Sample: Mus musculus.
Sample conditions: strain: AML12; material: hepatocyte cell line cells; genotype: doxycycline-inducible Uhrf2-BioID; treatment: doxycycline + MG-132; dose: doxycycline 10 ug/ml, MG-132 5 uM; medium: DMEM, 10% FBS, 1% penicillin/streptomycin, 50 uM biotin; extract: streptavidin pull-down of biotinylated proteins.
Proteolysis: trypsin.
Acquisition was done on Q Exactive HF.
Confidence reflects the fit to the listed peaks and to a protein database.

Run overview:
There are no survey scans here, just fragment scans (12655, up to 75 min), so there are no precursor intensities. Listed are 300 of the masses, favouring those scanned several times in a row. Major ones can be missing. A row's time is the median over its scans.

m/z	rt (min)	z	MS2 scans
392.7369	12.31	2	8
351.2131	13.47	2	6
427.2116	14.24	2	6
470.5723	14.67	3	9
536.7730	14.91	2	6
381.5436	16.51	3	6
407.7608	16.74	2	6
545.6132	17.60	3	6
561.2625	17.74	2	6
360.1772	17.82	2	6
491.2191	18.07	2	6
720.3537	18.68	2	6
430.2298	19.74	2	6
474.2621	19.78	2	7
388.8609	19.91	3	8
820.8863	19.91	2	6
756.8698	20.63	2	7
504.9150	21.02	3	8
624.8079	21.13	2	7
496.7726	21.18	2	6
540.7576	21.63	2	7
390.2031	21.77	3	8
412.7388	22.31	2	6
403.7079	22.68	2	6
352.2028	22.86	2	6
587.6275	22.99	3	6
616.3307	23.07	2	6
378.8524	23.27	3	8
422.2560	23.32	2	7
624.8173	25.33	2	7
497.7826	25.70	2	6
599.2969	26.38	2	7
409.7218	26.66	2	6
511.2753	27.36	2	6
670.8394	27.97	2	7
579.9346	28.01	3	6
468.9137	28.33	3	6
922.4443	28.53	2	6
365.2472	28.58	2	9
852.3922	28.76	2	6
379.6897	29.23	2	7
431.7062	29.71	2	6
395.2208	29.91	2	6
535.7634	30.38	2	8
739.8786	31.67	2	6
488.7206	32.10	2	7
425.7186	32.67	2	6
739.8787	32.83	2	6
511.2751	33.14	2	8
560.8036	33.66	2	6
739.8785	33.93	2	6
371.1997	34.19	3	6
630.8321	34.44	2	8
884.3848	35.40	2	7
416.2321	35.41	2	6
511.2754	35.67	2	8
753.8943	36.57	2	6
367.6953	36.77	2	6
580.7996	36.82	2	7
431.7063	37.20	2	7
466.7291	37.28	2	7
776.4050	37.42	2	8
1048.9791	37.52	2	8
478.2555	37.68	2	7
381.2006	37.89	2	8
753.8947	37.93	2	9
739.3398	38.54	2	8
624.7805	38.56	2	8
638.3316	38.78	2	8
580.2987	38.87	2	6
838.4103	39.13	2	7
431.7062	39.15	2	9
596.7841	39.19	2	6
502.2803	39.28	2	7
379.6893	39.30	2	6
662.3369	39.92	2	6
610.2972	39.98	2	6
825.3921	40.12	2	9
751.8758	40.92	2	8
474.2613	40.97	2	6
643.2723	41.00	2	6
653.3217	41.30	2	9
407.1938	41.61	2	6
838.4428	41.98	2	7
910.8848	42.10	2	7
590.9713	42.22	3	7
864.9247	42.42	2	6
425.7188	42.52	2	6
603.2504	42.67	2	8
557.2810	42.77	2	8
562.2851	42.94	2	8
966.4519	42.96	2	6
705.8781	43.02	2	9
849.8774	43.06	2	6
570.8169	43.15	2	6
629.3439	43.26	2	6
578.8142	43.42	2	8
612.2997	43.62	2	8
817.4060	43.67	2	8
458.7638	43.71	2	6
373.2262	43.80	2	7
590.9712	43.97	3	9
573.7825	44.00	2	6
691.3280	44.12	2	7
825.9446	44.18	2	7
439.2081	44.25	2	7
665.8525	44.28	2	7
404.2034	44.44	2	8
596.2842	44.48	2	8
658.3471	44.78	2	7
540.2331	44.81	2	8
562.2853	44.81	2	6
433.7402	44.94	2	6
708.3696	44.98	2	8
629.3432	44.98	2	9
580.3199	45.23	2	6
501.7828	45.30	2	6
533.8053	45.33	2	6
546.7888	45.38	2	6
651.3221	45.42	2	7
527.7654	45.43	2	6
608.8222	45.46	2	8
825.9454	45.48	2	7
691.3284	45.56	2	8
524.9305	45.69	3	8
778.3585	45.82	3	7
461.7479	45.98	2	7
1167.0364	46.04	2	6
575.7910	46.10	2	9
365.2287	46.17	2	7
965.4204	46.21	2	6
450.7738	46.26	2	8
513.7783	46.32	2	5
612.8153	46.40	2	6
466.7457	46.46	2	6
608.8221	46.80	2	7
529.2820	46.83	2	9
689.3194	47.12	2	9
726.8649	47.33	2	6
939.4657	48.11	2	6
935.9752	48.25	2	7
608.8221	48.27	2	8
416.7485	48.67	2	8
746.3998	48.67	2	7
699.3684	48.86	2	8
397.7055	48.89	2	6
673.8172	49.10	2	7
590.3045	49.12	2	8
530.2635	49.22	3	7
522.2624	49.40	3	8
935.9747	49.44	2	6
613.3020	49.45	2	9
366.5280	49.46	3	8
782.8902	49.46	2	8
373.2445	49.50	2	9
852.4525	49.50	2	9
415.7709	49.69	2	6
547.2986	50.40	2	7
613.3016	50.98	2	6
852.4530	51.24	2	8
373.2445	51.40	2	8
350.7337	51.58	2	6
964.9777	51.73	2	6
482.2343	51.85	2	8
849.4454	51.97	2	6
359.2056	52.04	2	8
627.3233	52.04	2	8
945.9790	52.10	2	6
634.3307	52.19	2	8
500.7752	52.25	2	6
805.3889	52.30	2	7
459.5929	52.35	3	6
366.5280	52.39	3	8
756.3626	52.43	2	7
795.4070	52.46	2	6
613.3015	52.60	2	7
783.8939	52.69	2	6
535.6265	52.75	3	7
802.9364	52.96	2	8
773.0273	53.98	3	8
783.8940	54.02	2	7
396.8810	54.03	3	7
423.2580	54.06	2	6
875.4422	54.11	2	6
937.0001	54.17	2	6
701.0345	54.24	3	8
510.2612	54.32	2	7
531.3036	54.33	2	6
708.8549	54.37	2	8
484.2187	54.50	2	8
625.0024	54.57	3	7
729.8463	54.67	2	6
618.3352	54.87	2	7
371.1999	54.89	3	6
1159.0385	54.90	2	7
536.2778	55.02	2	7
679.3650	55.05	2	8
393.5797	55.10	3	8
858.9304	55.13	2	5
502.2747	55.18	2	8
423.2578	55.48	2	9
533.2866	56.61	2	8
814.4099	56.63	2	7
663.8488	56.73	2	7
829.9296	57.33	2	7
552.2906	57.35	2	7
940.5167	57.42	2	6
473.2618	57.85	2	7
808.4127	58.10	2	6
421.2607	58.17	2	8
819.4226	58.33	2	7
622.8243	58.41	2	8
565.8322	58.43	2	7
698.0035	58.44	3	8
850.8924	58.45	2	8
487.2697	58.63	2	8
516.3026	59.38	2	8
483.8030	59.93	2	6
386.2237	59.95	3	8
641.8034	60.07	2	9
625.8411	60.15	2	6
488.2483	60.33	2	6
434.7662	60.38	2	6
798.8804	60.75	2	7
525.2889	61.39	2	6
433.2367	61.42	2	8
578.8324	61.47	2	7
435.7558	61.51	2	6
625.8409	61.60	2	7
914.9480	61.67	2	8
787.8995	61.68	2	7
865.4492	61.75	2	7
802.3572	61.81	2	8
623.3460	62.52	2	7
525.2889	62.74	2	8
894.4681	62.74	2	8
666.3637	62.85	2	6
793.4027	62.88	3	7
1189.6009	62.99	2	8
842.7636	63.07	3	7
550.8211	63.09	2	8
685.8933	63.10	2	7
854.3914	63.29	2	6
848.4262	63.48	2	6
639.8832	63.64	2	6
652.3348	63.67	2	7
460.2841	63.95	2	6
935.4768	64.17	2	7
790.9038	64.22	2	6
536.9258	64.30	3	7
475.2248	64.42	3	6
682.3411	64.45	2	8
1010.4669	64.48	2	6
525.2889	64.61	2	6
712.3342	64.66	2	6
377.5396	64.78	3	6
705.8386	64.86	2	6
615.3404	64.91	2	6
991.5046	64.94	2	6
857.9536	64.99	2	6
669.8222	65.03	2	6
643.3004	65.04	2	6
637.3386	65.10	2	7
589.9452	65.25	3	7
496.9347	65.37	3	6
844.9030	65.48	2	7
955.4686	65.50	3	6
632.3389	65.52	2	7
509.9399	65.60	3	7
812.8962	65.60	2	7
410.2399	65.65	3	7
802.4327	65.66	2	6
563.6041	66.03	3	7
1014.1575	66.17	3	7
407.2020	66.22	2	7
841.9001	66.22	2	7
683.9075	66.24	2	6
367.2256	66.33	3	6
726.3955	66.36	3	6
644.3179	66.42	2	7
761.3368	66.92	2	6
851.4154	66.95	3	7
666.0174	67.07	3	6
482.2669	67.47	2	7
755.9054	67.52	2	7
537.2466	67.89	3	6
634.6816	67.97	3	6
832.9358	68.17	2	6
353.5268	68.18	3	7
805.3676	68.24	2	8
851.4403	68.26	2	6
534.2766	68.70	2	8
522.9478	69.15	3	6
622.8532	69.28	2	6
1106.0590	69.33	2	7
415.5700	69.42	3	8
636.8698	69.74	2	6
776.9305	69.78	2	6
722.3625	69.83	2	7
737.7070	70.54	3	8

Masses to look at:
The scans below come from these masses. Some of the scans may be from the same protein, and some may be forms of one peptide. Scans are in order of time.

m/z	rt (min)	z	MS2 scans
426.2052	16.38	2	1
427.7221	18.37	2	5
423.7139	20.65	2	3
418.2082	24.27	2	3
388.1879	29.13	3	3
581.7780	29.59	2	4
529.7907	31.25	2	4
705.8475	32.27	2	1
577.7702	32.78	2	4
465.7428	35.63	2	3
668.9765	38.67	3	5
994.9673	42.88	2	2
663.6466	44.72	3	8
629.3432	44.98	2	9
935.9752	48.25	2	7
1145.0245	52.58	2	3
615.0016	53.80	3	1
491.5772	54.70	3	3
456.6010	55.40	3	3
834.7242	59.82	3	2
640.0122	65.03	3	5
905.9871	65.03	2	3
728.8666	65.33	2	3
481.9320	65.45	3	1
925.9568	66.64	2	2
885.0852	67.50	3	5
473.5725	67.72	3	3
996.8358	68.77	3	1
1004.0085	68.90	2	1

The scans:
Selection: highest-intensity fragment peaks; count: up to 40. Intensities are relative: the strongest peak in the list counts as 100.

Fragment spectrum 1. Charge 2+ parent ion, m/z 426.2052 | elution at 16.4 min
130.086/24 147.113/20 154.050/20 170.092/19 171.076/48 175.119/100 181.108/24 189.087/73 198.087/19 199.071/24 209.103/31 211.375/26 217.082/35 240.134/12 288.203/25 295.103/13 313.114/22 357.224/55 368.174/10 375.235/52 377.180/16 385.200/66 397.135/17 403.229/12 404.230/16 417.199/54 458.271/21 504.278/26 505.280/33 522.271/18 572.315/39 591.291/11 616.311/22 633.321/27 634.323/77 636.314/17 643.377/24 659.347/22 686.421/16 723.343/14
Putative IDs: {"QSNM(ox)SLR": "99%"}
Protein: Proliferation marker protein Ki-67 (Mki67, E9PVX6)
Peaks accounted for:
- y1+, 175.119
- b2-H2O+, 198.087
- b2-NH3+, 199.071
- y2+, 288.203
- b3-NH3+, 313.114
- y3-H2O+, 357.224
- y3+, 375.235
- prec-H2O++, 417.199
- y4-CH4SO+, 458.271
- y4+, 522.271
- y5-CH4SO+, 572.315
- y5+, 636.314
- y6-CH4SO+, 659.347
- y6+, 723.343

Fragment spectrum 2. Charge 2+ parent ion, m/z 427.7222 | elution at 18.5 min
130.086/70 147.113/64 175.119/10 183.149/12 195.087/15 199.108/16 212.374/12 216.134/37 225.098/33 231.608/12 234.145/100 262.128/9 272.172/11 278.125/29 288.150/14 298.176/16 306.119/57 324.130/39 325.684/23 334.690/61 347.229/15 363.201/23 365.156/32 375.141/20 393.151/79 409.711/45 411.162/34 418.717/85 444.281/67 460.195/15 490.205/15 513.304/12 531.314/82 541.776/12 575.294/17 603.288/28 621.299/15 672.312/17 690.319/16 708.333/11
Putative IDs: {"EGHSPLSK": "99%"}
Protein: Proliferation marker protein Ki-67 (Mki67, E9PVX6)
Peaks accounted for:
- y1-NH3+, 130.086
- y1+, 147.113
- internal-GH, 195.087
- y2-H2O+, 216.134
- internal-HS, 225.098
- y2+, 234.145
- internal-SPL, 298.176
- b3-H2O+, 306.119
- b3+, 324.130
- y6-H2O++, 325.684
- y6++, 334.690
- y3+, 347.229
- y7++, 363.201
- b4-H2O+, 393.151
- b4+, 411.162
- prec-H2O++, 418.717
- y4+, 444.281
- b5-H2O+, 490.205
- y5-H2O+, 513.304
- y5+, 531.314
- b6-H2O+, 603.288
- b6+, 621.299
- b7-H2O+, 690.319
- b7+, 708.333

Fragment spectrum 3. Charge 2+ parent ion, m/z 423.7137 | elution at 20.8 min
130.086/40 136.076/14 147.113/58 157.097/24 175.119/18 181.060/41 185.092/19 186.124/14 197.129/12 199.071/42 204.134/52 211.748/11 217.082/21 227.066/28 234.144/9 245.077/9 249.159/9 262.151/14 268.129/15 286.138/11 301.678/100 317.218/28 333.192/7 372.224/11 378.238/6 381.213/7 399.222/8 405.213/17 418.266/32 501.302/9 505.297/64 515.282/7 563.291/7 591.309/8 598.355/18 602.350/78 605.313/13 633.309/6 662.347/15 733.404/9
Putative IDs: {"EDPSTLGK": "99%"}
Protein: Proliferation marker protein Ki-67 (Mki67, E9PVX6)
Peaks accounted for:
- y1-NH3+, 130.086
- y1+, 147.113
- internal-PS-CO, 157.097
- internal-PS, 185.092
- y2-H2O+, 186.124
- y2+, 204.134
- a2+, 217.082
- b2-H2O+, 227.066
- b2+, 245.077
- internal-PST-H2O, 268.129
- internal-PST, 286.138
- y6++, 301.678
- y3+, 317.218
- internal-PSTL, 399.222
- y4+, 418.266
- y5+, 505.297
- y6+, 602.350

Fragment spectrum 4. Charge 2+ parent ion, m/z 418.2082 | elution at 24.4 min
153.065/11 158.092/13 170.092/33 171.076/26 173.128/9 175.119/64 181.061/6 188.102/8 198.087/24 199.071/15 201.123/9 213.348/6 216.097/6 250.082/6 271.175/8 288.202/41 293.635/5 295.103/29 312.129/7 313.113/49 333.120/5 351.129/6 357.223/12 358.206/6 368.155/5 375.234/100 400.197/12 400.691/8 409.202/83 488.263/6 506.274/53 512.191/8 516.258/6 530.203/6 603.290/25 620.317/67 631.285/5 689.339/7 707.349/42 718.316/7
Compared with scan 1, the neutral mass is about 15.99 Da lighter. Recurring here: scan 1's y1+, y2+ and y3+. Moved by the same mass: that scan's y4+ to 506.274, y5+ to 620.317, y6+ to 707.349.
Putative IDs: {"QSNMSLR": "99%"}
Protein: Proliferation marker protein Ki-67 (Mki67, E9PVX6)
Peaks accounted for:
- y1-NH3+, 158.092
- internal-SL-CO, 173.128
- y1+, 175.119
- a2+, 188.102
- b2-H2O+, 198.087
- b2-NH3+, 199.071
- internal-SL, 201.123
- b2+, 216.097
- y2-NH3+, 271.175
- y2+, 288.202
- b3-H2O+, 312.129
- b3-NH3+, 313.113
- internal-SNM, 333.120
- y3-H2O+, 357.223
- y3-NH3+, 358.206
- y3+, 375.234
- prec-H2O++, 409.202
- y4-H2O+, 488.263
- y4+, 506.274
- b5-H2O+, 530.203
- y5-NH3+, 603.290
- y5+, 620.317
- y6-H2O+, 689.339
- y6+, 707.349

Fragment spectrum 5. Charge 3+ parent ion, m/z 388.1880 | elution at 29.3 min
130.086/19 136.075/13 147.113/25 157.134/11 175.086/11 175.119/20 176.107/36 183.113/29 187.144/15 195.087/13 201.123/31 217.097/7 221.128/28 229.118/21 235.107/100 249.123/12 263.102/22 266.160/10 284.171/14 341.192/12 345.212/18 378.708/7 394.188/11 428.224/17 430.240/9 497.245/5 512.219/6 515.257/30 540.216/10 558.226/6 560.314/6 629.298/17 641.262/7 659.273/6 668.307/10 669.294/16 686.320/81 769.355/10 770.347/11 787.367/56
Putative IDs: {"LDFTGNSSGHK": "99%"}
Protein: Proliferation marker protein Ki-67 (Mki67, E9PVX6)
Peaks accounted for:
- y1-NH3+, 130.086
- y1+, 147.113
- internal-GH, 195.087
- a2+, 201.123
- b2+, 229.118
- internal-DF-CO, 235.107
- y5-H2O++, 249.123
- internal-DF, 263.102
- y2-H2O+, 266.160
- y2+, 284.171
- y3+, 341.192
- y8++, 394.188
- y4+, 428.224
- y5-H2O+, 497.245
- y5+, 515.257
- y6+, 629.298
- y7-H2O+, 668.307
- y7-NH3+, 669.294
- y7+, 686.320
- y8-H2O+, 769.355
- y8-NH3+, 770.347
- y8+, 787.367

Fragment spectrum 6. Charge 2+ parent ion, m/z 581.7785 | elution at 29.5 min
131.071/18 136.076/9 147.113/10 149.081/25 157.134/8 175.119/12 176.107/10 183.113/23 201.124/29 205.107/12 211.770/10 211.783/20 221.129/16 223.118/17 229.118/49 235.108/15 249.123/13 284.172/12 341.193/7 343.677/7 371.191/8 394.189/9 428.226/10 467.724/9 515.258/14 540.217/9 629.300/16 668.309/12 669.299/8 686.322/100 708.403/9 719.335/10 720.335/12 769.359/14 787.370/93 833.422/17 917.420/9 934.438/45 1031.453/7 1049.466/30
Same neutral mass as scan 5, at another charge and at about the same time. The peaks in common include scan 5's y2+, y3+, y4+, y5+, y6+, y7+, y8+ and y8++.
Putative IDs: {"LDFTGNSSGHK": "99%"}
Protein: Proliferation marker protein Ki-67 (Mki67, E9PVX6)
Peaks accounted for:
- y1+, 147.113
- a2+, 201.124
- internal-FT-CO, 221.129
- b2+, 229.118
- internal-FT, 249.123
- y2+, 284.172
- y3+, 341.193
- y8++, 394.189
- y4+, 428.226
- y9++, 467.724
- y5+, 515.258
- y6+, 629.300
- y7-H2O+, 668.309
- y7-NH3+, 669.299
- y7+, 686.322
- y8-H2O+, 769.359
- y8+, 787.370
- y9-NH3+, 917.420
- y9+, 934.438
- y10-H2O+, 1031.453
- y10+, 1049.466

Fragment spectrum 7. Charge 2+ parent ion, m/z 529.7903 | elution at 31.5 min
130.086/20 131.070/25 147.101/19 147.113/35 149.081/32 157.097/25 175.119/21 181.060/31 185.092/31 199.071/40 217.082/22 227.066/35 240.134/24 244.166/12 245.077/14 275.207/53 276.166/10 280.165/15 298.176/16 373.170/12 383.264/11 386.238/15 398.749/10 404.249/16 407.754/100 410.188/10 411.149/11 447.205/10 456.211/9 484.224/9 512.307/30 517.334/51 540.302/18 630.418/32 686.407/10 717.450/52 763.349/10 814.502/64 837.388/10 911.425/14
Putative IDs: {"EDPSILEKK": "99%"}
Protein: Proliferation marker protein Ki-67 (Mki67, E9PVX6)
Peaks accounted for:
- y1-NH3+, 130.086
- y1+, 147.113
- internal-PS-CO, 157.097
- internal-PS, 185.092
- a2+, 217.082
- b2-H2O+, 227.066
- b2+, 245.077
- y2+, 275.207
- internal-PSI-H2O, 280.165
- internal-PSI, 298.176
- y3-H2O+, 386.238
- y7-H2O++, 398.749
- y3+, 404.249
- y7++, 407.754
- b4-H2O+, 411.149
- y4+, 517.334
- internal-PSILE, 540.302
- y5+, 630.418
- y6+, 717.450
- y7+, 814.502

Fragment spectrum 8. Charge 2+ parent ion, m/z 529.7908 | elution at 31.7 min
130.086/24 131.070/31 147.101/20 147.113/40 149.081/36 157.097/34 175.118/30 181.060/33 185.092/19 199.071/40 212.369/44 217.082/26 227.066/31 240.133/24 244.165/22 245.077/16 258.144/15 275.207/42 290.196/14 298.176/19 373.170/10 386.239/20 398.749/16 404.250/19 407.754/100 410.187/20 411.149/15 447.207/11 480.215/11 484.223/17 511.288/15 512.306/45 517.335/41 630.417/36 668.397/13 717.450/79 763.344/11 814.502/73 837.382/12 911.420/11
Same precursor as scan 7 and at about the same time. Shared peaks include scan 7's y1+, y2+, y3+, y4+, y5+, y6+, y7+ and y7++.
Putative IDs: {"EDPSILEKK": "99%"}
Protein: Proliferation marker protein Ki-67 (Mki67, E9PVX6)
Peaks accounted for:
- y1-NH3+, 130.086
- y1+, 147.113
- internal-PS-CO, 157.097
- internal-PS, 185.092
- a2+, 217.082
- b2-H2O+, 227.066
- internal-EK-H2O, 240.133
- b2+, 245.077
- internal-EK, 258.144
- y2+, 275.207
- internal-PSI, 298.176
- y3-H2O+, 386.239
- y7-H2O++, 398.749
- y3+, 404.250
- y7++, 407.754
- b4-H2O+, 411.149
- y4+, 517.335
- y5+, 630.417
- internal-PSILEK, 668.397
- y6+, 717.450
- y7+, 814.502

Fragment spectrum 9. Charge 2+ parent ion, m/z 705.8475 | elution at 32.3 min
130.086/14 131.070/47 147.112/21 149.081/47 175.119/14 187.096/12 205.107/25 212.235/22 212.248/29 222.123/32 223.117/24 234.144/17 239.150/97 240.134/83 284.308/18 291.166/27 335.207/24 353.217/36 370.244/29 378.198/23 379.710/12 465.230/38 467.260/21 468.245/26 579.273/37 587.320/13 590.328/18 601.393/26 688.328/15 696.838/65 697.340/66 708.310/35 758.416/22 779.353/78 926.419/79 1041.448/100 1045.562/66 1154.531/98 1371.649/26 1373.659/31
Putative IDs: {"QKLDFAENSSGSK": "99%"}
Protein: Proliferation marker protein Ki-67 (Mki67, E9PVX6)
Peaks accounted for:
- y1-NH3+, 130.086
- y1+, 147.112
- y2+, 234.144
- b2-H2O+, 239.150
- b2-NH3+, 240.134
- y3+, 291.166
- b3-NH3+, 353.217
- b3+, 370.244
- y4+, 378.198
- y5+, 465.230
- b4-H2O+, 467.260
- b4-NH3+, 468.245
- y6+, 579.273
- prec-H2O++, 696.838
- prec-H2O++ isotope, 697.340
- y7+, 708.310
- y8+, 779.353
- y9+, 926.419
- y10+, 1041.448
- y11+, 1154.531

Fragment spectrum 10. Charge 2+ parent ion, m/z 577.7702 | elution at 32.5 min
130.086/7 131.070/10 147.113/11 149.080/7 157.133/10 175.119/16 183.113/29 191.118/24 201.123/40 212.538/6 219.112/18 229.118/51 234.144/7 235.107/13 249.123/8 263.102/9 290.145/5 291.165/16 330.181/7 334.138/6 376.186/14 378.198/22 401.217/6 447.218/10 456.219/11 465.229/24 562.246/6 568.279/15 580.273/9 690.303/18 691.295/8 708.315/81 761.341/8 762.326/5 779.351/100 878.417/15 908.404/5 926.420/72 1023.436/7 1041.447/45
Relative to scan 9, the neutral mass is about 256.15 Da lighter. Shared peaks include scan 9's y2+, y3+, y4+, y5+, y7+, y8+, y9+ and y10+.
Putative IDs: {"LDFAENSSGSK": "99%"}
Protein: Proliferation marker protein Ki-67 (Mki67, E9PVX6)
Peaks accounted for:
- y1-NH3+, 130.086
- y1+, 147.113
- internal-FA-CO, 191.118
- a2+, 201.123
- internal-FA, 219.112
- b2+, 229.118
- y2+, 234.144
- internal-DF-CO, 235.107
- internal-DF, 263.102
- y3+, 291.165
- internal-DFA, 334.138
- b3+, 376.186
- y4+, 378.198
- b4+, 447.218
- y5+, 465.229
- y6-NH3+, 562.246
- b6+, 690.303
- y7+, 708.315
- y8-H2O+, 761.341
- y8-NH3+, 762.326
- y8+, 779.351
- y9-H2O+, 908.404
- y9+, 926.420
- y10-H2O+, 1023.436
- y10+, 1041.447

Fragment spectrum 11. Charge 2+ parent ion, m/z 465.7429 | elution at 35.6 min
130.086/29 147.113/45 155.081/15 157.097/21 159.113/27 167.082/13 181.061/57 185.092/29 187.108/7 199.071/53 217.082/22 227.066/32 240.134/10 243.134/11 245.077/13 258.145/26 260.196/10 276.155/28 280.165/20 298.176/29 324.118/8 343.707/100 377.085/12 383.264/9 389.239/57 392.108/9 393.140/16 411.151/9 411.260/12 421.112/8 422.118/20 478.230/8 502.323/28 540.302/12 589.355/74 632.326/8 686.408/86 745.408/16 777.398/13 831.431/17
Compared with scan 7, this peptide measures about 128.09 Da lighter. Recurring here: scan 7's b2+ and y1+. Shifted by that mass: that scan's y3+ to 276.155 (y2+ here), y4+ to 389.239 (y3+ here), y5+ to 502.323 (y4+ here), y6+ to 589.355 (y5+ here), y7+ to 686.408 (y6+ here).
Putative IDs: {"EDPSILEK": "99%"}
Protein: Proliferation marker protein Ki-67 (Mki67, E9PVX6)
Peaks accounted for:
- y1-NH3+, 130.086
- y1+, 147.113
- internal-PS-CO, 157.097
- internal-PS-H2O, 167.082
- internal-PS, 185.092
- a2+, 217.082
- b2-H2O+, 227.066
- internal-LE, 243.134
- b2+, 245.077
- y2-H2O+, 258.145
- y2+, 276.155
- internal-PSI-H2O, 280.165
- internal-PSI, 298.176
- b3-H2O+, 324.118
- y6++, 343.707
- y3+, 389.239
- b4-H2O+, 411.151
- internal-PSIL, 411.260
- y4+, 502.323
- internal-PSILE, 540.302
- y5+, 589.355
- y6+, 686.408

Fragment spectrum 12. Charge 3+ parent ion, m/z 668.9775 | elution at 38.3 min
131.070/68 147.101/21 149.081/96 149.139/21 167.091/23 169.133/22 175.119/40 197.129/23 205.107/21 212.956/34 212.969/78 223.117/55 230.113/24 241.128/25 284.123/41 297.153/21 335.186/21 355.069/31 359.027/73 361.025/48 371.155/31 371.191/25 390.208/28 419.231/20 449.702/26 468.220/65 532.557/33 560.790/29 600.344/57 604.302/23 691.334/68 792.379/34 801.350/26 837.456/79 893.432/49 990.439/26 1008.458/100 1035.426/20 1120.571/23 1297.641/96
Putative IDs: {"M(ox)PDKSPEPVDTTSETQAR": "90%"}
Protein: Proliferation marker protein Ki-67 (Mki67, E9PVX6)
Peaks accounted for:
- y1+, 175.119
- b8++, 449.702
- y5+, 604.302
- y6+, 691.334
- y7+, 792.379
- b7+, 801.350
- y8+, 893.432
- y9-H2O+, 990.439
- y9+, 1008.458

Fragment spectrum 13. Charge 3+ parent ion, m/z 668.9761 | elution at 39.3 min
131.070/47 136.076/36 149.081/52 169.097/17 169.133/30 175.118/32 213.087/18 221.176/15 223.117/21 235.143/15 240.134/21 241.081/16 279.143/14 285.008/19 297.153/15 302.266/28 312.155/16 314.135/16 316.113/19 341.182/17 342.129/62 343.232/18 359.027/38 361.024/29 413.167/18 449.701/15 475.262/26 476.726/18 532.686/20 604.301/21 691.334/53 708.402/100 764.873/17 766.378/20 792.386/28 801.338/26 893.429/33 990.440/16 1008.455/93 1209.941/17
The same precursor as scan 12. Recurring here: scan 12's b7+, b8++, y1+, y5+, y6+, y7+, y8+ and y9+.
Putative IDs: {"M(ox)PDKSPEPVDTTSETQAR": "98%"}
Protein: Proliferation marker protein Ki-67 (Mki67, E9PVX6)
Peaks accounted for:
- y1+, 175.118
- internal-PVD, 312.155
- internal-SPE, 314.135
- internal-PDK, 341.182
- b8++, 449.701
- y4+, 475.262
- y5+, 604.301
- y6+, 691.334
- y7+, 792.386
- b7+, 801.338
- y8+, 893.429
- y9-H2O+, 990.440
- y9+, 1008.455

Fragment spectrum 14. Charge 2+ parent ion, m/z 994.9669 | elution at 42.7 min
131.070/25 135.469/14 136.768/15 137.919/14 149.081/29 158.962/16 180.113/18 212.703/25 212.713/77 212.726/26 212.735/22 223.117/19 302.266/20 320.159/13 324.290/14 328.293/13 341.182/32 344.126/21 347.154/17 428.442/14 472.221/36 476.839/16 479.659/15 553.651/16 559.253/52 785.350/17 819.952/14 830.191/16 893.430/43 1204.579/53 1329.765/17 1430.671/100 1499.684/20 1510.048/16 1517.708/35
Putative IDs: {"MPDKSPEPVDTTSETQAR": "90%"}
Protein: Proliferation marker protein Ki-67 (Mki67, E9PVX6)
Peaks accounted for:
- internal-PDK, 341.182
- b3+, 344.126
- b4+, 472.221
- b5+, 559.253
- b7+, 785.350
- y8+, 893.430
- y11+, 1204.579
- y13+, 1430.671
- y14-H2O+, 1499.684
- y14+, 1517.708

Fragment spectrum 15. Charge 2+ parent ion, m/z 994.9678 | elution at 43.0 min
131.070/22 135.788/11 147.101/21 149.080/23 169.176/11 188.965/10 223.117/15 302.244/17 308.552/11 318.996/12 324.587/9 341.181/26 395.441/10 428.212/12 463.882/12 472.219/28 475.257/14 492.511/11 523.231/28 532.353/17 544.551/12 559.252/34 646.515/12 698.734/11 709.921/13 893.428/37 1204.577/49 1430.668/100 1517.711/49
The same precursor as scan 14 and at about the same time. Shared peaks include scan 14's b4+, b5+, y8+, y11+, y13+ and y14+.
Putative IDs: {"MPDKSPEPVDTTSETQAR": "90%"}
Protein: Proliferation marker protein Ki-67 (Mki67, E9PVX6)
Peaks accounted for:
- internal-PDK, 341.181
- internal-PDKS, 428.212
- b4+, 472.219
- y4+, 475.257
- b5+, 559.252
- y8+, 893.428
- y11+, 1204.577
- y13+, 1430.668
- y14+, 1517.711

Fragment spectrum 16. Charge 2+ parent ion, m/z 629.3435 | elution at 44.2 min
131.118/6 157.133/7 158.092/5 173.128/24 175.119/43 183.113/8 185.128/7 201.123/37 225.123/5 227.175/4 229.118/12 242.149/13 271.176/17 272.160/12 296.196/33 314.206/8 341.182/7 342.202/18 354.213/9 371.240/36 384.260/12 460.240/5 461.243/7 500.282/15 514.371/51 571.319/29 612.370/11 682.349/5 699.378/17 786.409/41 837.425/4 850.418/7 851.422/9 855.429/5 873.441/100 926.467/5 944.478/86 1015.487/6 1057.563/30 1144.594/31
Putative IDs: {"ISLASSQAEPVR": "99%"}
Protein: Proliferation marker protein Ki-67 (Mki67, E9PVX6)
Peaks accounted for:
- internal-LA-CO, 157.133
- y1-NH3+, 158.092
- a2+, 173.128
- y1+, 175.119
- b2-H2O+, 183.113
- internal-LA, 185.128
- b2+, 201.123
- internal-SLA, 272.160
- b3-H2O+, 296.196
- b3+, 314.206
- y3-NH3+, 354.213
- y3+, 371.240
- y4+, 500.282
- y5+, 571.319
- y6-NH3+, 682.349
- y6+, 699.378
- y7+, 786.409
- y8-H2O+, 855.429
- y8+, 873.441
- y9-H2O+, 926.467
- y9+, 944.478
- y10+, 1057.563
- y11+, 1144.594

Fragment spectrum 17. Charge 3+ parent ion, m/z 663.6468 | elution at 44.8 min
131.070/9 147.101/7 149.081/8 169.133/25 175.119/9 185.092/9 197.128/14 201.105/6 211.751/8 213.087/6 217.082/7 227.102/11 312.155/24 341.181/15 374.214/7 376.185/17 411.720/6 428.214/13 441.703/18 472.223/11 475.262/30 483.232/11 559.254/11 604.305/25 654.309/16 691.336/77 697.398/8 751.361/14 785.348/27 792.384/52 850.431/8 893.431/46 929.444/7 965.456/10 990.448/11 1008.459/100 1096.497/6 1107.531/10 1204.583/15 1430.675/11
The same neutral mass as scan 14, at another charge, but 2 min later. Recurring here: scan 14's b4+, b5+, b7+, y8+, y11+ and y13+.
Putative IDs: {"MPDKSPEPVDTTSETQAR": "99%"}
Protein: Proliferation marker protein Ki-67 (Mki67, E9PVX6)
Peaks accounted for:
- internal-PV-CO, 169.133
- y1+, 175.119
- internal-SP, 185.092
- internal-PV, 197.128
- a2+, 201.105
- internal-PD, 213.087
- internal-DT, 217.082
- internal-PE, 227.102
- internal-PVD, 312.155
- internal-PDK, 341.181
- y3+, 374.214
- internal-PDKS, 428.214
- b8++, 441.703
- b4+, 472.223
- y4+, 475.262
- b5+, 559.254
- y5+, 604.305
- internal-PDKSPE, 654.309
- y6+, 691.336
- b7+, 785.348
- y7+, 792.384
- y8+, 893.431
- y17++, 929.444
- y9-H2O+, 990.448
- y9+, 1008.459
- b10+, 1096.497
- y10+, 1107.531
- y11+, 1204.583
- y13+, 1430.675

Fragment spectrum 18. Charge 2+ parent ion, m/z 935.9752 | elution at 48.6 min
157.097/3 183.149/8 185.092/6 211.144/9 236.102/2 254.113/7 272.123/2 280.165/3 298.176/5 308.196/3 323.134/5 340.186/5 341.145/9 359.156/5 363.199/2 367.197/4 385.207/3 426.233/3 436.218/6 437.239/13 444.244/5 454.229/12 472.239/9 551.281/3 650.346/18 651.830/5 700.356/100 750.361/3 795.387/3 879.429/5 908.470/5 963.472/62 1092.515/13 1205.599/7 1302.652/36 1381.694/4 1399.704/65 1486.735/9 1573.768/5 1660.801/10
Putative IDs: {"LPSSSPPLEPTDTSVTSR": "99%"}
Protein: Proliferation marker protein Ki-67 (Mki67, E9PVX6)
Peaks accounted for:
- internal-PS-CO, 157.097
- a2+, 183.149
- internal-PS, 185.092
- b2+, 211.144
- internal-PSS-H2O, 254.113
- internal-PSS, 272.123
- b3-H2O+, 280.165
- b3+, 298.176
- internal-PPL, 308.196
- internal-PLE, 340.186
- internal-PSSS, 359.156
- y3+, 363.199
- b4-H2O+, 367.197
- b4+, 385.207
- internal-PPLE, 437.239
- a5+, 444.244
- b5-H2O+, 454.229
- b5+, 472.239
- b6-H2O+, 551.281
- y6+, 650.346
- y12++, 651.830
- y13++, 700.356
- y17++, 879.429
- b9+, 908.470
- y9+, 963.472
- y10+, 1092.515
- y11+, 1205.599
- y12+, 1302.652
- y13-H2O+, 1381.694
- y13+, 1399.704
- y14+, 1486.735
- y15+, 1573.768
- y16+, 1660.801

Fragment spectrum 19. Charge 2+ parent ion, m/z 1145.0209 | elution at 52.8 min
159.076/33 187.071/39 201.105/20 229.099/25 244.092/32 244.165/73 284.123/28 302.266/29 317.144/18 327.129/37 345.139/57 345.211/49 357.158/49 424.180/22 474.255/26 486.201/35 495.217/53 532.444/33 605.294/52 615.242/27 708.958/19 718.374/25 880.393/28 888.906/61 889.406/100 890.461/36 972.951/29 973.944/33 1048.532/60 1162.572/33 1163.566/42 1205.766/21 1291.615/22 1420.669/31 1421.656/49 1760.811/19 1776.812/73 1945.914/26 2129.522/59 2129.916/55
Putative IDs: {"DAGTPAPMQEENGTTAIMETPK": "99%"}
Protein: Proliferation marker protein Ki-67 (Mki67, E9PVX6)
Peaks accounted for:
- a2+, 159.076
- b2+, 187.071
- internal-PM-CO, 201.105
- internal-PM, 229.099
- b3+, 244.092
- y2+, 244.165
- a4+, 317.144
- b4-H2O+, 327.129
- b4+, 345.139
- y3+, 345.211
- internal-PMQ, 357.158
- b5-H2O+, 424.180
- y4+, 474.255
- internal-PMQE, 486.201
- b6-H2O+, 495.217
- y5+, 605.294
- internal-PMQEE, 615.242
- y6+, 718.374
- y16-NH3++, 880.393
- y16++, 888.906
- y16++ isotope, 889.406
- y8+, 890.461
- y18++, 972.951
- y10+, 1048.532
- y11+, 1162.572
- y11+ isotope, 1163.566
- y12+, 1291.615
- y13+, 1420.669
- y16+, 1776.812

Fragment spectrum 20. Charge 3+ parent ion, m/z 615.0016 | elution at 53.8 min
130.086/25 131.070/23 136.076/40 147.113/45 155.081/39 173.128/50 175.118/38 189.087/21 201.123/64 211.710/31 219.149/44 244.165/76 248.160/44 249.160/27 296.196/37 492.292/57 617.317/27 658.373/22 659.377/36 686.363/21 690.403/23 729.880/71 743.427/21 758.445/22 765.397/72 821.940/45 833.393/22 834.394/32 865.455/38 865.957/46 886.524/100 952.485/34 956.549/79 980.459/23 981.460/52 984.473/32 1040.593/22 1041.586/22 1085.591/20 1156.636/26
Against scan 16, this peptide measures about 585.31 Da heavier. The peaks in common include that scan's b2+. Moved by the same mass: that scan's y3+ to 956.549 (y9+ here), y4+ to 1085.591 (y10+ here), y5+ to 1156.636 (y11+ here).
Putative IDs: {"ISLASSQAEPVRTPASTK": "99%"}
Protein: Proliferation marker protein Ki-67 (Mki67, E9PVX6)
Peaks accounted for:
- y1-NH3+, 130.086
- y1+, 147.113
- a2+, 173.128
- internal-ST, 189.087
- b2+, 201.123
- y2+, 248.160
- b3-H2O+, 296.196
- y13++, 686.363
- y14++, 729.880
- y15++, 765.397
- y16++, 821.940
- y17++, 865.455
- y17++ isotope, 865.957
- y9+, 956.549
- y10+, 1085.591
- y11+, 1156.636

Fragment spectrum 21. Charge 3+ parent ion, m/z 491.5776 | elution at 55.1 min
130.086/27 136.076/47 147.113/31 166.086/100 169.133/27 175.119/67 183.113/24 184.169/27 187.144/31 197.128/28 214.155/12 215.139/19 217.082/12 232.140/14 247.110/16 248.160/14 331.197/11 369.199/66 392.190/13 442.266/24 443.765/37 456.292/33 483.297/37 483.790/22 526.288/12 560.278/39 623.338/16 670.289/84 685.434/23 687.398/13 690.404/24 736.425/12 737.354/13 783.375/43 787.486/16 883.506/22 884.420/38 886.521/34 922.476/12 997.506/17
Putative IDs: {"VM(ox)QTLTLGEDHGR": "99%"}
Protein: Proliferation marker protein Ki-67 (Mki67, E9PVX6)
Peaks accounted for:
- y1+, 175.119
- b2-CH4SO+, 183.113
- y2+, 232.140
- b2+, 247.110
- y3+, 369.199
- y7++, 392.190
- y6+, 670.289
- y7+, 783.375
- y8+, 884.420
- y9+, 997.506

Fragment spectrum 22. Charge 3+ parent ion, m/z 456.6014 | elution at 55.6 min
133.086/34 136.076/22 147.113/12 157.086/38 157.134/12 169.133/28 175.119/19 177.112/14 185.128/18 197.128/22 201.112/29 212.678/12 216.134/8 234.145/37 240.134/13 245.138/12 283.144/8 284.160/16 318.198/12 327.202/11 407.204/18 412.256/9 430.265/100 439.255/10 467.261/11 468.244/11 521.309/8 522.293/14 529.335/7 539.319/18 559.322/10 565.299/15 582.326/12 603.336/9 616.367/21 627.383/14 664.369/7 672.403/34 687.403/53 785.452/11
Putative IDs: {"QKIDPVASVPVSK": "99%"}
Protein: Proliferation marker protein Ki-67 (Mki67, E9PVX6)
Peaks accounted for:
- y1+, 147.113
- internal-PV-CO, 169.133
- b3-NH3++, 177.112
- internal-PV, 197.128
- y2-H2O+, 216.134
- y2+, 234.145
- b2-NH3+, 240.134
- internal-SVP, 284.160
- y4-H2O+, 412.256
- y4+, 430.265
- b4-H2O+, 467.261
- b4-NH3+, 468.244
- y5+, 529.335
- b5-NH3+, 565.299
- b5+, 582.326
- y6+, 616.367
- b6-NH3+, 664.369
- y7+, 687.403

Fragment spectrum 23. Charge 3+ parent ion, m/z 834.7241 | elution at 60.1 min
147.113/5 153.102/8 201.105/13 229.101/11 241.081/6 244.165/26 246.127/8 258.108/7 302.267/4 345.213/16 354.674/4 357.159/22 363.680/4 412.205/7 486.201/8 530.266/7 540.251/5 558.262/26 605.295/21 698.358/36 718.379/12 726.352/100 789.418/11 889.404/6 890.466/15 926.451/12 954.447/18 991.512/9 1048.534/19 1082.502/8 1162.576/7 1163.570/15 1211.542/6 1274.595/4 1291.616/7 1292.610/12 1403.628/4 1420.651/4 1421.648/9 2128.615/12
Compared with scan 19, the neutral mass is about 213.12 Da heavier. Recurring here: scan 19's y3+, y5+, y6+, y8+, y10+, y11+, y12+ and y13+. Shifted by that mass: that scan's b4+ to 558.262 (b6+ here).
Putative IDs: {"GRDAGTPAPMQEENGTTAIMETPK": "99%"}
Protein: Proliferation marker protein Ki-67 (Mki67, E9PVX6)
Peaks accounted for:
- y1+, 147.113
- internal-PM-CO, 201.105
- internal-PM, 229.101
- y2+, 244.165
- internal-QE, 258.108
- y3+, 345.213
- b8-H2O++, 354.674
- internal-PMQ, 357.159
- b8++, 363.680
- b9++, 412.205
- internal-PMQE, 486.201
- a6+, 530.266
- b6-H2O+, 540.251
- b6+, 558.262
- y5+, 605.295
- a8+, 698.358
- y6+, 718.379
- b8+, 726.352
- y7+, 789.418
- y8+, 890.466
- a10+, 926.451
- b10+, 954.447
- y9+, 991.512
- y10+, 1048.534
- b11+, 1082.502
- y11+, 1162.576
- b12+, 1211.542
- y12-NH3+, 1274.595
- y12+, 1291.616
- y13-NH3+, 1403.628
- y13+, 1420.651

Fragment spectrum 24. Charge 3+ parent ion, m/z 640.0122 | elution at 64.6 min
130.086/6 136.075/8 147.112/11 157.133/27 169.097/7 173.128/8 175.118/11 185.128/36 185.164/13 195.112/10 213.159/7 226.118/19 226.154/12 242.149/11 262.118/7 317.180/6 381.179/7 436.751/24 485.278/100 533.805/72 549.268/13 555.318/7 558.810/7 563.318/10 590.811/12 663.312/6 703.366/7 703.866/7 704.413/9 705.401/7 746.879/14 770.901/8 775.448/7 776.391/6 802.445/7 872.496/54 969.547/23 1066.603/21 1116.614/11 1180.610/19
Putative IDs: {"IALQSPQPGHIINPASM(ox)K": "99%"}
Protein: Proliferation marker protein Ki-67 (Mki67, E9PVX6)
Peaks accounted for:
- y1-NH3+, 130.086
- y1+, 147.112
- a2+, 157.133
- b2+, 185.128
- y3-CH4SO+, 317.180
- y3+, 381.179
- y5+, 549.268
- y11-CH4SO++, 558.810
- y11++, 590.811
- y6+, 663.312
- y13++, 703.366
- y13++ isotope, 703.866
- y14++, 746.879
- y7+, 776.391
- y11-CH4SO+, 1116.614
- y11+, 1180.610
Probable co-eluting peptide: VLPPPAGYVPIR, charge 2, m/z 639.88; its peaks: y1+ 175.118, b2+ 213.159, y7+ 775.448, y8+ 872.496, y9+ 969.547, y10+ 1066.603

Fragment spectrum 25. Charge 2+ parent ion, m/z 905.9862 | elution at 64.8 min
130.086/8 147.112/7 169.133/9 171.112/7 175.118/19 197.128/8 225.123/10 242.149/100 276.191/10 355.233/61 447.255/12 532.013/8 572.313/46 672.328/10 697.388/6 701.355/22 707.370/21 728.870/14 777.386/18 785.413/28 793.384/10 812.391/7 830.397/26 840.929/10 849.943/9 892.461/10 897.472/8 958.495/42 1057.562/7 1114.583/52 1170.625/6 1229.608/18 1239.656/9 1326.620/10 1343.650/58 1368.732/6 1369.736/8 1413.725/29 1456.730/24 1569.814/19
Putative IDs: {"IQLINDGVKEEPTAQR": "99%"}
Protein: Proliferation marker protein Ki-67 (Mki67, E9PVX6)
Peaks accounted for:
- y1+, 175.118
- b2-NH3+, 225.123
- b2+, 242.149
- b3+, 355.233
- y5+, 572.313
- y12++, 672.328
- b6+, 697.388
- y6+, 701.355
- y13++, 728.870
- y14++, 785.413
- y7-H2O+, 812.391
- y7+, 830.397
- y15-NH3++, 840.929
- prec-NH3++, 897.472
- y8+, 958.495
- y9+, 1057.562
- y10+, 1114.583
- y11+, 1229.608
- b11+, 1239.656
- y12-NH3+, 1326.620
- y12+, 1343.650
- y13+, 1456.730
- y14+, 1569.814

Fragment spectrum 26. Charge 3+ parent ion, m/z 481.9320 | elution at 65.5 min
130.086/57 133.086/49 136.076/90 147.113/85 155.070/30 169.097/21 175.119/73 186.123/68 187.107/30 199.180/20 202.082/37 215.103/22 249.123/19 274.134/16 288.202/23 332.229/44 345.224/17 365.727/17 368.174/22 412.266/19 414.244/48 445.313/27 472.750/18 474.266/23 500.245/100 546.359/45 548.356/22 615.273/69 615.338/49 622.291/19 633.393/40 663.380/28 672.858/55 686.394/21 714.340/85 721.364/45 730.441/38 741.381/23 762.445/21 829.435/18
Putative IDs: {"VDVREDPSTLGKK": "99%"}
Protein: Proliferation marker protein Ki-67 (Mki67, E9PVX6)
Peaks accounted for:
- y1-NH3+, 130.086
- y1+, 147.113
- internal-GK, 186.123
- a2+, 187.107
- b2+, 215.103
- y3+, 332.229
- y7++, 365.727
- y4+, 445.313
- b9++, 500.245
- y5+, 546.359
- y11++, 615.338
- y6+, 633.393
- y12++, 672.858
- b6+, 714.340
- y7+, 730.441

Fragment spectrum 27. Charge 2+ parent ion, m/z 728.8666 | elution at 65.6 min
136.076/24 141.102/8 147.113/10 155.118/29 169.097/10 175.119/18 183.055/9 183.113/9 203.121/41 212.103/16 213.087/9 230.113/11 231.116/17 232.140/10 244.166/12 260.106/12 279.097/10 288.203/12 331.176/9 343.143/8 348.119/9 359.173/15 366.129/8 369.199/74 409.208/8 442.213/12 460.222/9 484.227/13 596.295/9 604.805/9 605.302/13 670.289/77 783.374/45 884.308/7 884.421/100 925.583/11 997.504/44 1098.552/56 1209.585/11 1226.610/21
Against scan 21, this peptide measures about 15.99 Da lighter. The peaks in common include scan 21's y1+, y2+, y3+, y6+, y7+, y8+ and y9+. Shifted by that mass: that scan's b2+ to 231.116.
Putative IDs: {"VMQTLTLGEDHGR": "99%"}
Protein: Proliferation marker protein Ki-67 (Mki67, E9PVX6)
Peaks accounted for:
- y1+, 175.119
- a2+, 203.121
- internal-QT-H2O, 212.103
- internal-QT, 230.113
- b2+, 231.116
- y2+, 232.140
- internal-MQ, 260.106
- a3+, 331.176
- b3+, 359.173
- y3+, 369.199
- b4-H2O+, 442.213
- b4+, 460.222
- y4+, 484.227
- y11-H2O++, 604.805
- y11-NH3++, 605.302
- y6+, 670.289
- y7+, 783.374
- y8+, 884.421
- y9+, 997.504
- y10+, 1098.552
- y11-NH3+, 1209.585
- y11+, 1226.610

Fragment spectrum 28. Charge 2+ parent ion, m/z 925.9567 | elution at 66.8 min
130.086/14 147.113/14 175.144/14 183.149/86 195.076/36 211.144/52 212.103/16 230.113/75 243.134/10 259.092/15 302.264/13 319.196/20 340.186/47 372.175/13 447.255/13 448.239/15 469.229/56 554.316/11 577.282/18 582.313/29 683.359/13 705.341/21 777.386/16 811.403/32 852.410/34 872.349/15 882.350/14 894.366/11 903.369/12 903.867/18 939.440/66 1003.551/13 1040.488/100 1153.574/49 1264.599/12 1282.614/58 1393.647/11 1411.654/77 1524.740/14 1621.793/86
Putative IDs: {"TQPLEELTSFQEETAK": "99%"}
Protein: Proliferation marker protein Ki-67 (Mki67, E9PVX6)
Peaks accounted for:
- y1-NH3+, 130.086
- y1+, 147.113
- internal-PL-CO, 183.149
- internal-PL, 211.144
- b2-H2O+, 212.103
- b2+, 230.113
- internal-LE, 243.134
- internal-EE, 259.092
- y3+, 319.196
- internal-PLE, 340.186
- internal-LEE, 372.175
- y4+, 448.239
- internal-PLEE, 469.229
- y5+, 577.282
- internal-PLEEL, 582.313
- internal-PLEELT, 683.359
- y6+, 705.341
- y14++, 811.403
- y7+, 852.410
- y8+, 939.440
- y9+, 1040.488
- y10+, 1153.574
- y11-H2O+, 1264.599
- y11+, 1282.614
- y12-H2O+, 1393.647
- y12+, 1411.654
- y13+, 1524.740
- y14+, 1621.793

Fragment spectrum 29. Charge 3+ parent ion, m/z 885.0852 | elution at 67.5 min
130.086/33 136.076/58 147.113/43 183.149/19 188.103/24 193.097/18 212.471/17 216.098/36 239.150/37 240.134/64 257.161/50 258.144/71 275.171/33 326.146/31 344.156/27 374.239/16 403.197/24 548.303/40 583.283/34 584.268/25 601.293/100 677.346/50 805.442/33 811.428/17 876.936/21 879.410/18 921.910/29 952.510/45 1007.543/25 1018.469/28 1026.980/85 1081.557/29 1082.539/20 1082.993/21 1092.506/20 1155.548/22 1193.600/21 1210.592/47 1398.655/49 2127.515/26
Putative IDs: {"NTQKEPISDNQGMEEFKESSVQK": "99%"}
Protein: Proliferation marker protein Ki-67 (Mki67, E9PVX6)
Peaks accounted for:
- y1-NH3+, 130.086
- y1+, 147.113
- a2+, 188.103
- b2+, 216.098
- y2-H2O+, 257.161
- y2-NH3+, 258.144
- y2+, 275.171
- b3-H2O+, 326.146
- b3+, 344.156
- y3+, 374.239
- y5+, 548.303
- b5-H2O+, 583.283
- b5-NH3+, 584.268
- b5+, 601.293
- y6+, 677.346
- y7+, 805.442
- b7+, 811.428
- prec-NH3+++, 879.410
- y16++, 921.910
- y8+, 952.510
- y18-NH3++, 1018.469
- y18++, 1026.980
- y9+, 1081.557
- y19-NH3++, 1082.993
- y20++, 1155.548
- y10+, 1210.592
- y12+, 1398.655

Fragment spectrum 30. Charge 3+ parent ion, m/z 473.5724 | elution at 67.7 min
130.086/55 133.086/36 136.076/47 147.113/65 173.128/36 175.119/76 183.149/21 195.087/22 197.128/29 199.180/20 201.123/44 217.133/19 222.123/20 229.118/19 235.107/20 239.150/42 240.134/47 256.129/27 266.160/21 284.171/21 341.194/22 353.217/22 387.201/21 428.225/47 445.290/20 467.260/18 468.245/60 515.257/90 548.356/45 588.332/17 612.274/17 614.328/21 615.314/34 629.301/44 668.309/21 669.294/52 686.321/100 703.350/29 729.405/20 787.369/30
Against scan 6, the neutral mass is about 256.15 Da heavier. Shared peaks include scan 6's y1+, y2+, y3+, y4+, y5+, y6+, y7+ and y8+.
Putative IDs: {"QKLDFTGNSSGHK": "99%"}
Protein: Proliferation marker protein Ki-67 (Mki67, E9PVX6)
Peaks accounted for:
- y1-NH3+, 130.086
- y1+, 147.113
- internal-GH, 195.087
- internal-LD-CO, 201.123
- internal-LD, 229.118
- b2-H2O+, 239.150
- b2-NH3+, 240.134
- y2-H2O+, 266.160
- y2+, 284.171
- y3+, 341.194
- b3-NH3+, 353.217
- y4+, 428.225
- b4-H2O+, 467.260
- b4-NH3+, 468.245
- y5+, 515.257
- y6-NH3+, 612.274
- b5-H2O+, 614.328
- b5-NH3+, 615.314
- y6+, 629.301
- y7-H2O+, 668.309
- y7-NH3+, 669.294
- y7+, 686.321
- y8+, 787.369

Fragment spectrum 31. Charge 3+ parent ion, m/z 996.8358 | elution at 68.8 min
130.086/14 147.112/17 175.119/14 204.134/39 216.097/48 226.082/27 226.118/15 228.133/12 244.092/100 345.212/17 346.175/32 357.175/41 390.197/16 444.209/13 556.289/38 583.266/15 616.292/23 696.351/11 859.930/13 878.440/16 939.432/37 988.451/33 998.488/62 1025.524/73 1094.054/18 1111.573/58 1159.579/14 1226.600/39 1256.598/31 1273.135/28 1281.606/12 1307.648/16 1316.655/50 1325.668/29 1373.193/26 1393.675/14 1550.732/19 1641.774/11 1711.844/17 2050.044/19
Putative IDs: {"NELSGGIMHPQISGEIVDLPREPEGEGK": "90%"}
Protein: Proliferation marker protein Ki-67 (Mki67, E9PVX6)
Peaks accounted for:
- y1-NH3+, 130.086
- y1+, 147.112
- y2+, 204.134
- a2+, 216.097
- b2-H2O+, 226.082
- internal-PQ, 226.118
- internal-GGI, 228.133
- b2+, 244.092
- b3+, 357.175
- y4+, 390.197
- b4+, 444.209
- y10++, 556.289
- y6+, 616.292
- b9+, 939.432
- y9+, 998.488
- y19++, 1025.524
- y20++, 1094.054
- y10+, 1111.573
- y21++, 1159.579
- y11+, 1226.600
- y24++, 1273.135
- y12-H2O+, 1307.648
- y25++, 1316.655
- y12+, 1325.668
- y26++, 1373.193
- b15+, 1550.732
- y16+, 1711.844
- y19+, 2050.044

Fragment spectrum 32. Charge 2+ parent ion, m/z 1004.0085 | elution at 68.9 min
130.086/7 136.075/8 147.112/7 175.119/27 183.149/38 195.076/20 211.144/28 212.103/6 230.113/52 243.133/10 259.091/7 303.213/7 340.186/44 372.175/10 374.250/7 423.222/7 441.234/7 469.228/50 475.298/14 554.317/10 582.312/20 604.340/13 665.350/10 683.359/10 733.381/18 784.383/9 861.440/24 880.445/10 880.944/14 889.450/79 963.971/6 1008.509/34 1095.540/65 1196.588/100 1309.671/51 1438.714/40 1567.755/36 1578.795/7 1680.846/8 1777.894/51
Relative to scan 28, the neutral mass is about 156.10 Da heavier. The peaks in common include scan 28's b2+. Shifted by that mass: scan 28's y1+ to 303.213 (y2+ here), y3+ to 475.298 (y4+ here), y4+ to 604.340 (y5+ here), y5+ to 733.381 (y6+ here), y6+ to 861.440 (y7+ here).
Putative IDs: {"TQPLEELTSFQEETAKR": "99%"}
Protein: Proliferation marker protein Ki-67 (Mki67, E9PVX6)
Peaks accounted for:
- y1+, 175.119
- internal-PL-CO, 183.149
- internal-PL, 211.144
- b2-H2O+, 212.103
- b2+, 230.113
- internal-LE, 243.133
- internal-EE, 259.091
- y2+, 303.213
- internal-PLE, 340.186
- internal-LEE, 372.175
- y3+, 374.250
- b4-NH3+, 423.222
- internal-PLEE, 469.228
- y4+, 475.298
- internal-PLEEL, 582.312
- y5+, 604.340
- internal-PLEELT, 683.359
- y6+, 733.381
- y13++, 784.383
- y7+, 861.440
- y15-H2O++, 880.445
- y15-NH3++, 880.944
- y15++, 889.450
- y8+, 1008.509
- y9+, 1095.540
- y10+, 1196.588
- y11+, 1309.671
- y12+, 1438.714
- y13+, 1567.755
- y14+, 1680.846
- y15+, 1777.894

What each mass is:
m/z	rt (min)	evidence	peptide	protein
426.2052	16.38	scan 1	QSNM(ox)SLR	Mki67
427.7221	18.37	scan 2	EGHSPLSK	Mki67
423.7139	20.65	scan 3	EDPSTLGK	Mki67
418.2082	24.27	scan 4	QSNMSLR	Mki67
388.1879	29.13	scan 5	LDFTGNSSGHK	Mki67
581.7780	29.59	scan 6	LDFTGNSSGHK	Mki67
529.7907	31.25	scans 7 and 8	EDPSILEKK	Mki67
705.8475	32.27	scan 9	QKLDFAENSSGSK	Mki67
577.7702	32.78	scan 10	LDFAENSSGSK	Mki67
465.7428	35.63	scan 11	EDPSILEK	Mki67
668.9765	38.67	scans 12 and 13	M(ox)PDKSPEPVDTTSETQAR	Mki67
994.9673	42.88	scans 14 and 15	MPDKSPEPVDTTSETQAR	Mki67
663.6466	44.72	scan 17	MPDKSPEPVDTTSETQAR	Mki67
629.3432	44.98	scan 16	ISLASSQAEPVR	Mki67
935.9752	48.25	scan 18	LPSSSPPLEPTDTSVTSR	Mki67
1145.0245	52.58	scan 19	DAGTPAPMQEENGTTAIMETPK	Mki67
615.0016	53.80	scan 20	ISLASSQAEPVRTPASTK	Mki67
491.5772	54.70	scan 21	VM(ox)QTLTLGEDHGR	Mki67
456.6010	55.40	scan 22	QKIDPVASVPVSK	Mki67
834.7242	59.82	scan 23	GRDAGTPAPMQEENGTTAIMETPK	Mki67
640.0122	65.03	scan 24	IALQSPQPGHIINPASM(ox)K	Mki67
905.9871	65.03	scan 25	IQLINDGVKEEPTAQR	Mki67
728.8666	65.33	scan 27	VMQTLTLGEDHGR	Mki67
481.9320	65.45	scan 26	VDVREDPSTLGKK	Mki67
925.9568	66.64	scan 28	TQPLEELTSFQEETAK	Mki67
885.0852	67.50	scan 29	NTQKEPISDNQGMEEFKESSVQK	Mki67
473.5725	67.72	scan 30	QKLDFTGNSSGHK	Mki67
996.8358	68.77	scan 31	NELSGGIMHPQISGEIVDLPREPEGEGK	Mki67
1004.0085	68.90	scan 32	TQPLEELTSFQEETAKR	Mki67

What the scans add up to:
- Scans 1, 2, 3, 4, 5, 6, 7, 8, 9, 10, 11, 12, 13, 14, 15, 16, 17, 18, 19, 20, 21, 22, 23, 24, 25, 26, 27, 28, 29, 30, 31 and 32: 24 peptides of Proliferation marker protein Ki-67 (Mki67, E9PVX6). These scans cover residues 1821-1838, 1840-1846, 1863-1886, 1940-1957, 2008-2020, 2092-2100, 2205-2217, 2246-2258, 2330-2337, 2345-2357, 2421-2438, 2452-2479, 2541-2558, 2585-2607, 2628-2644, 2667-2682 and 2712-2724 of its 3177 residues.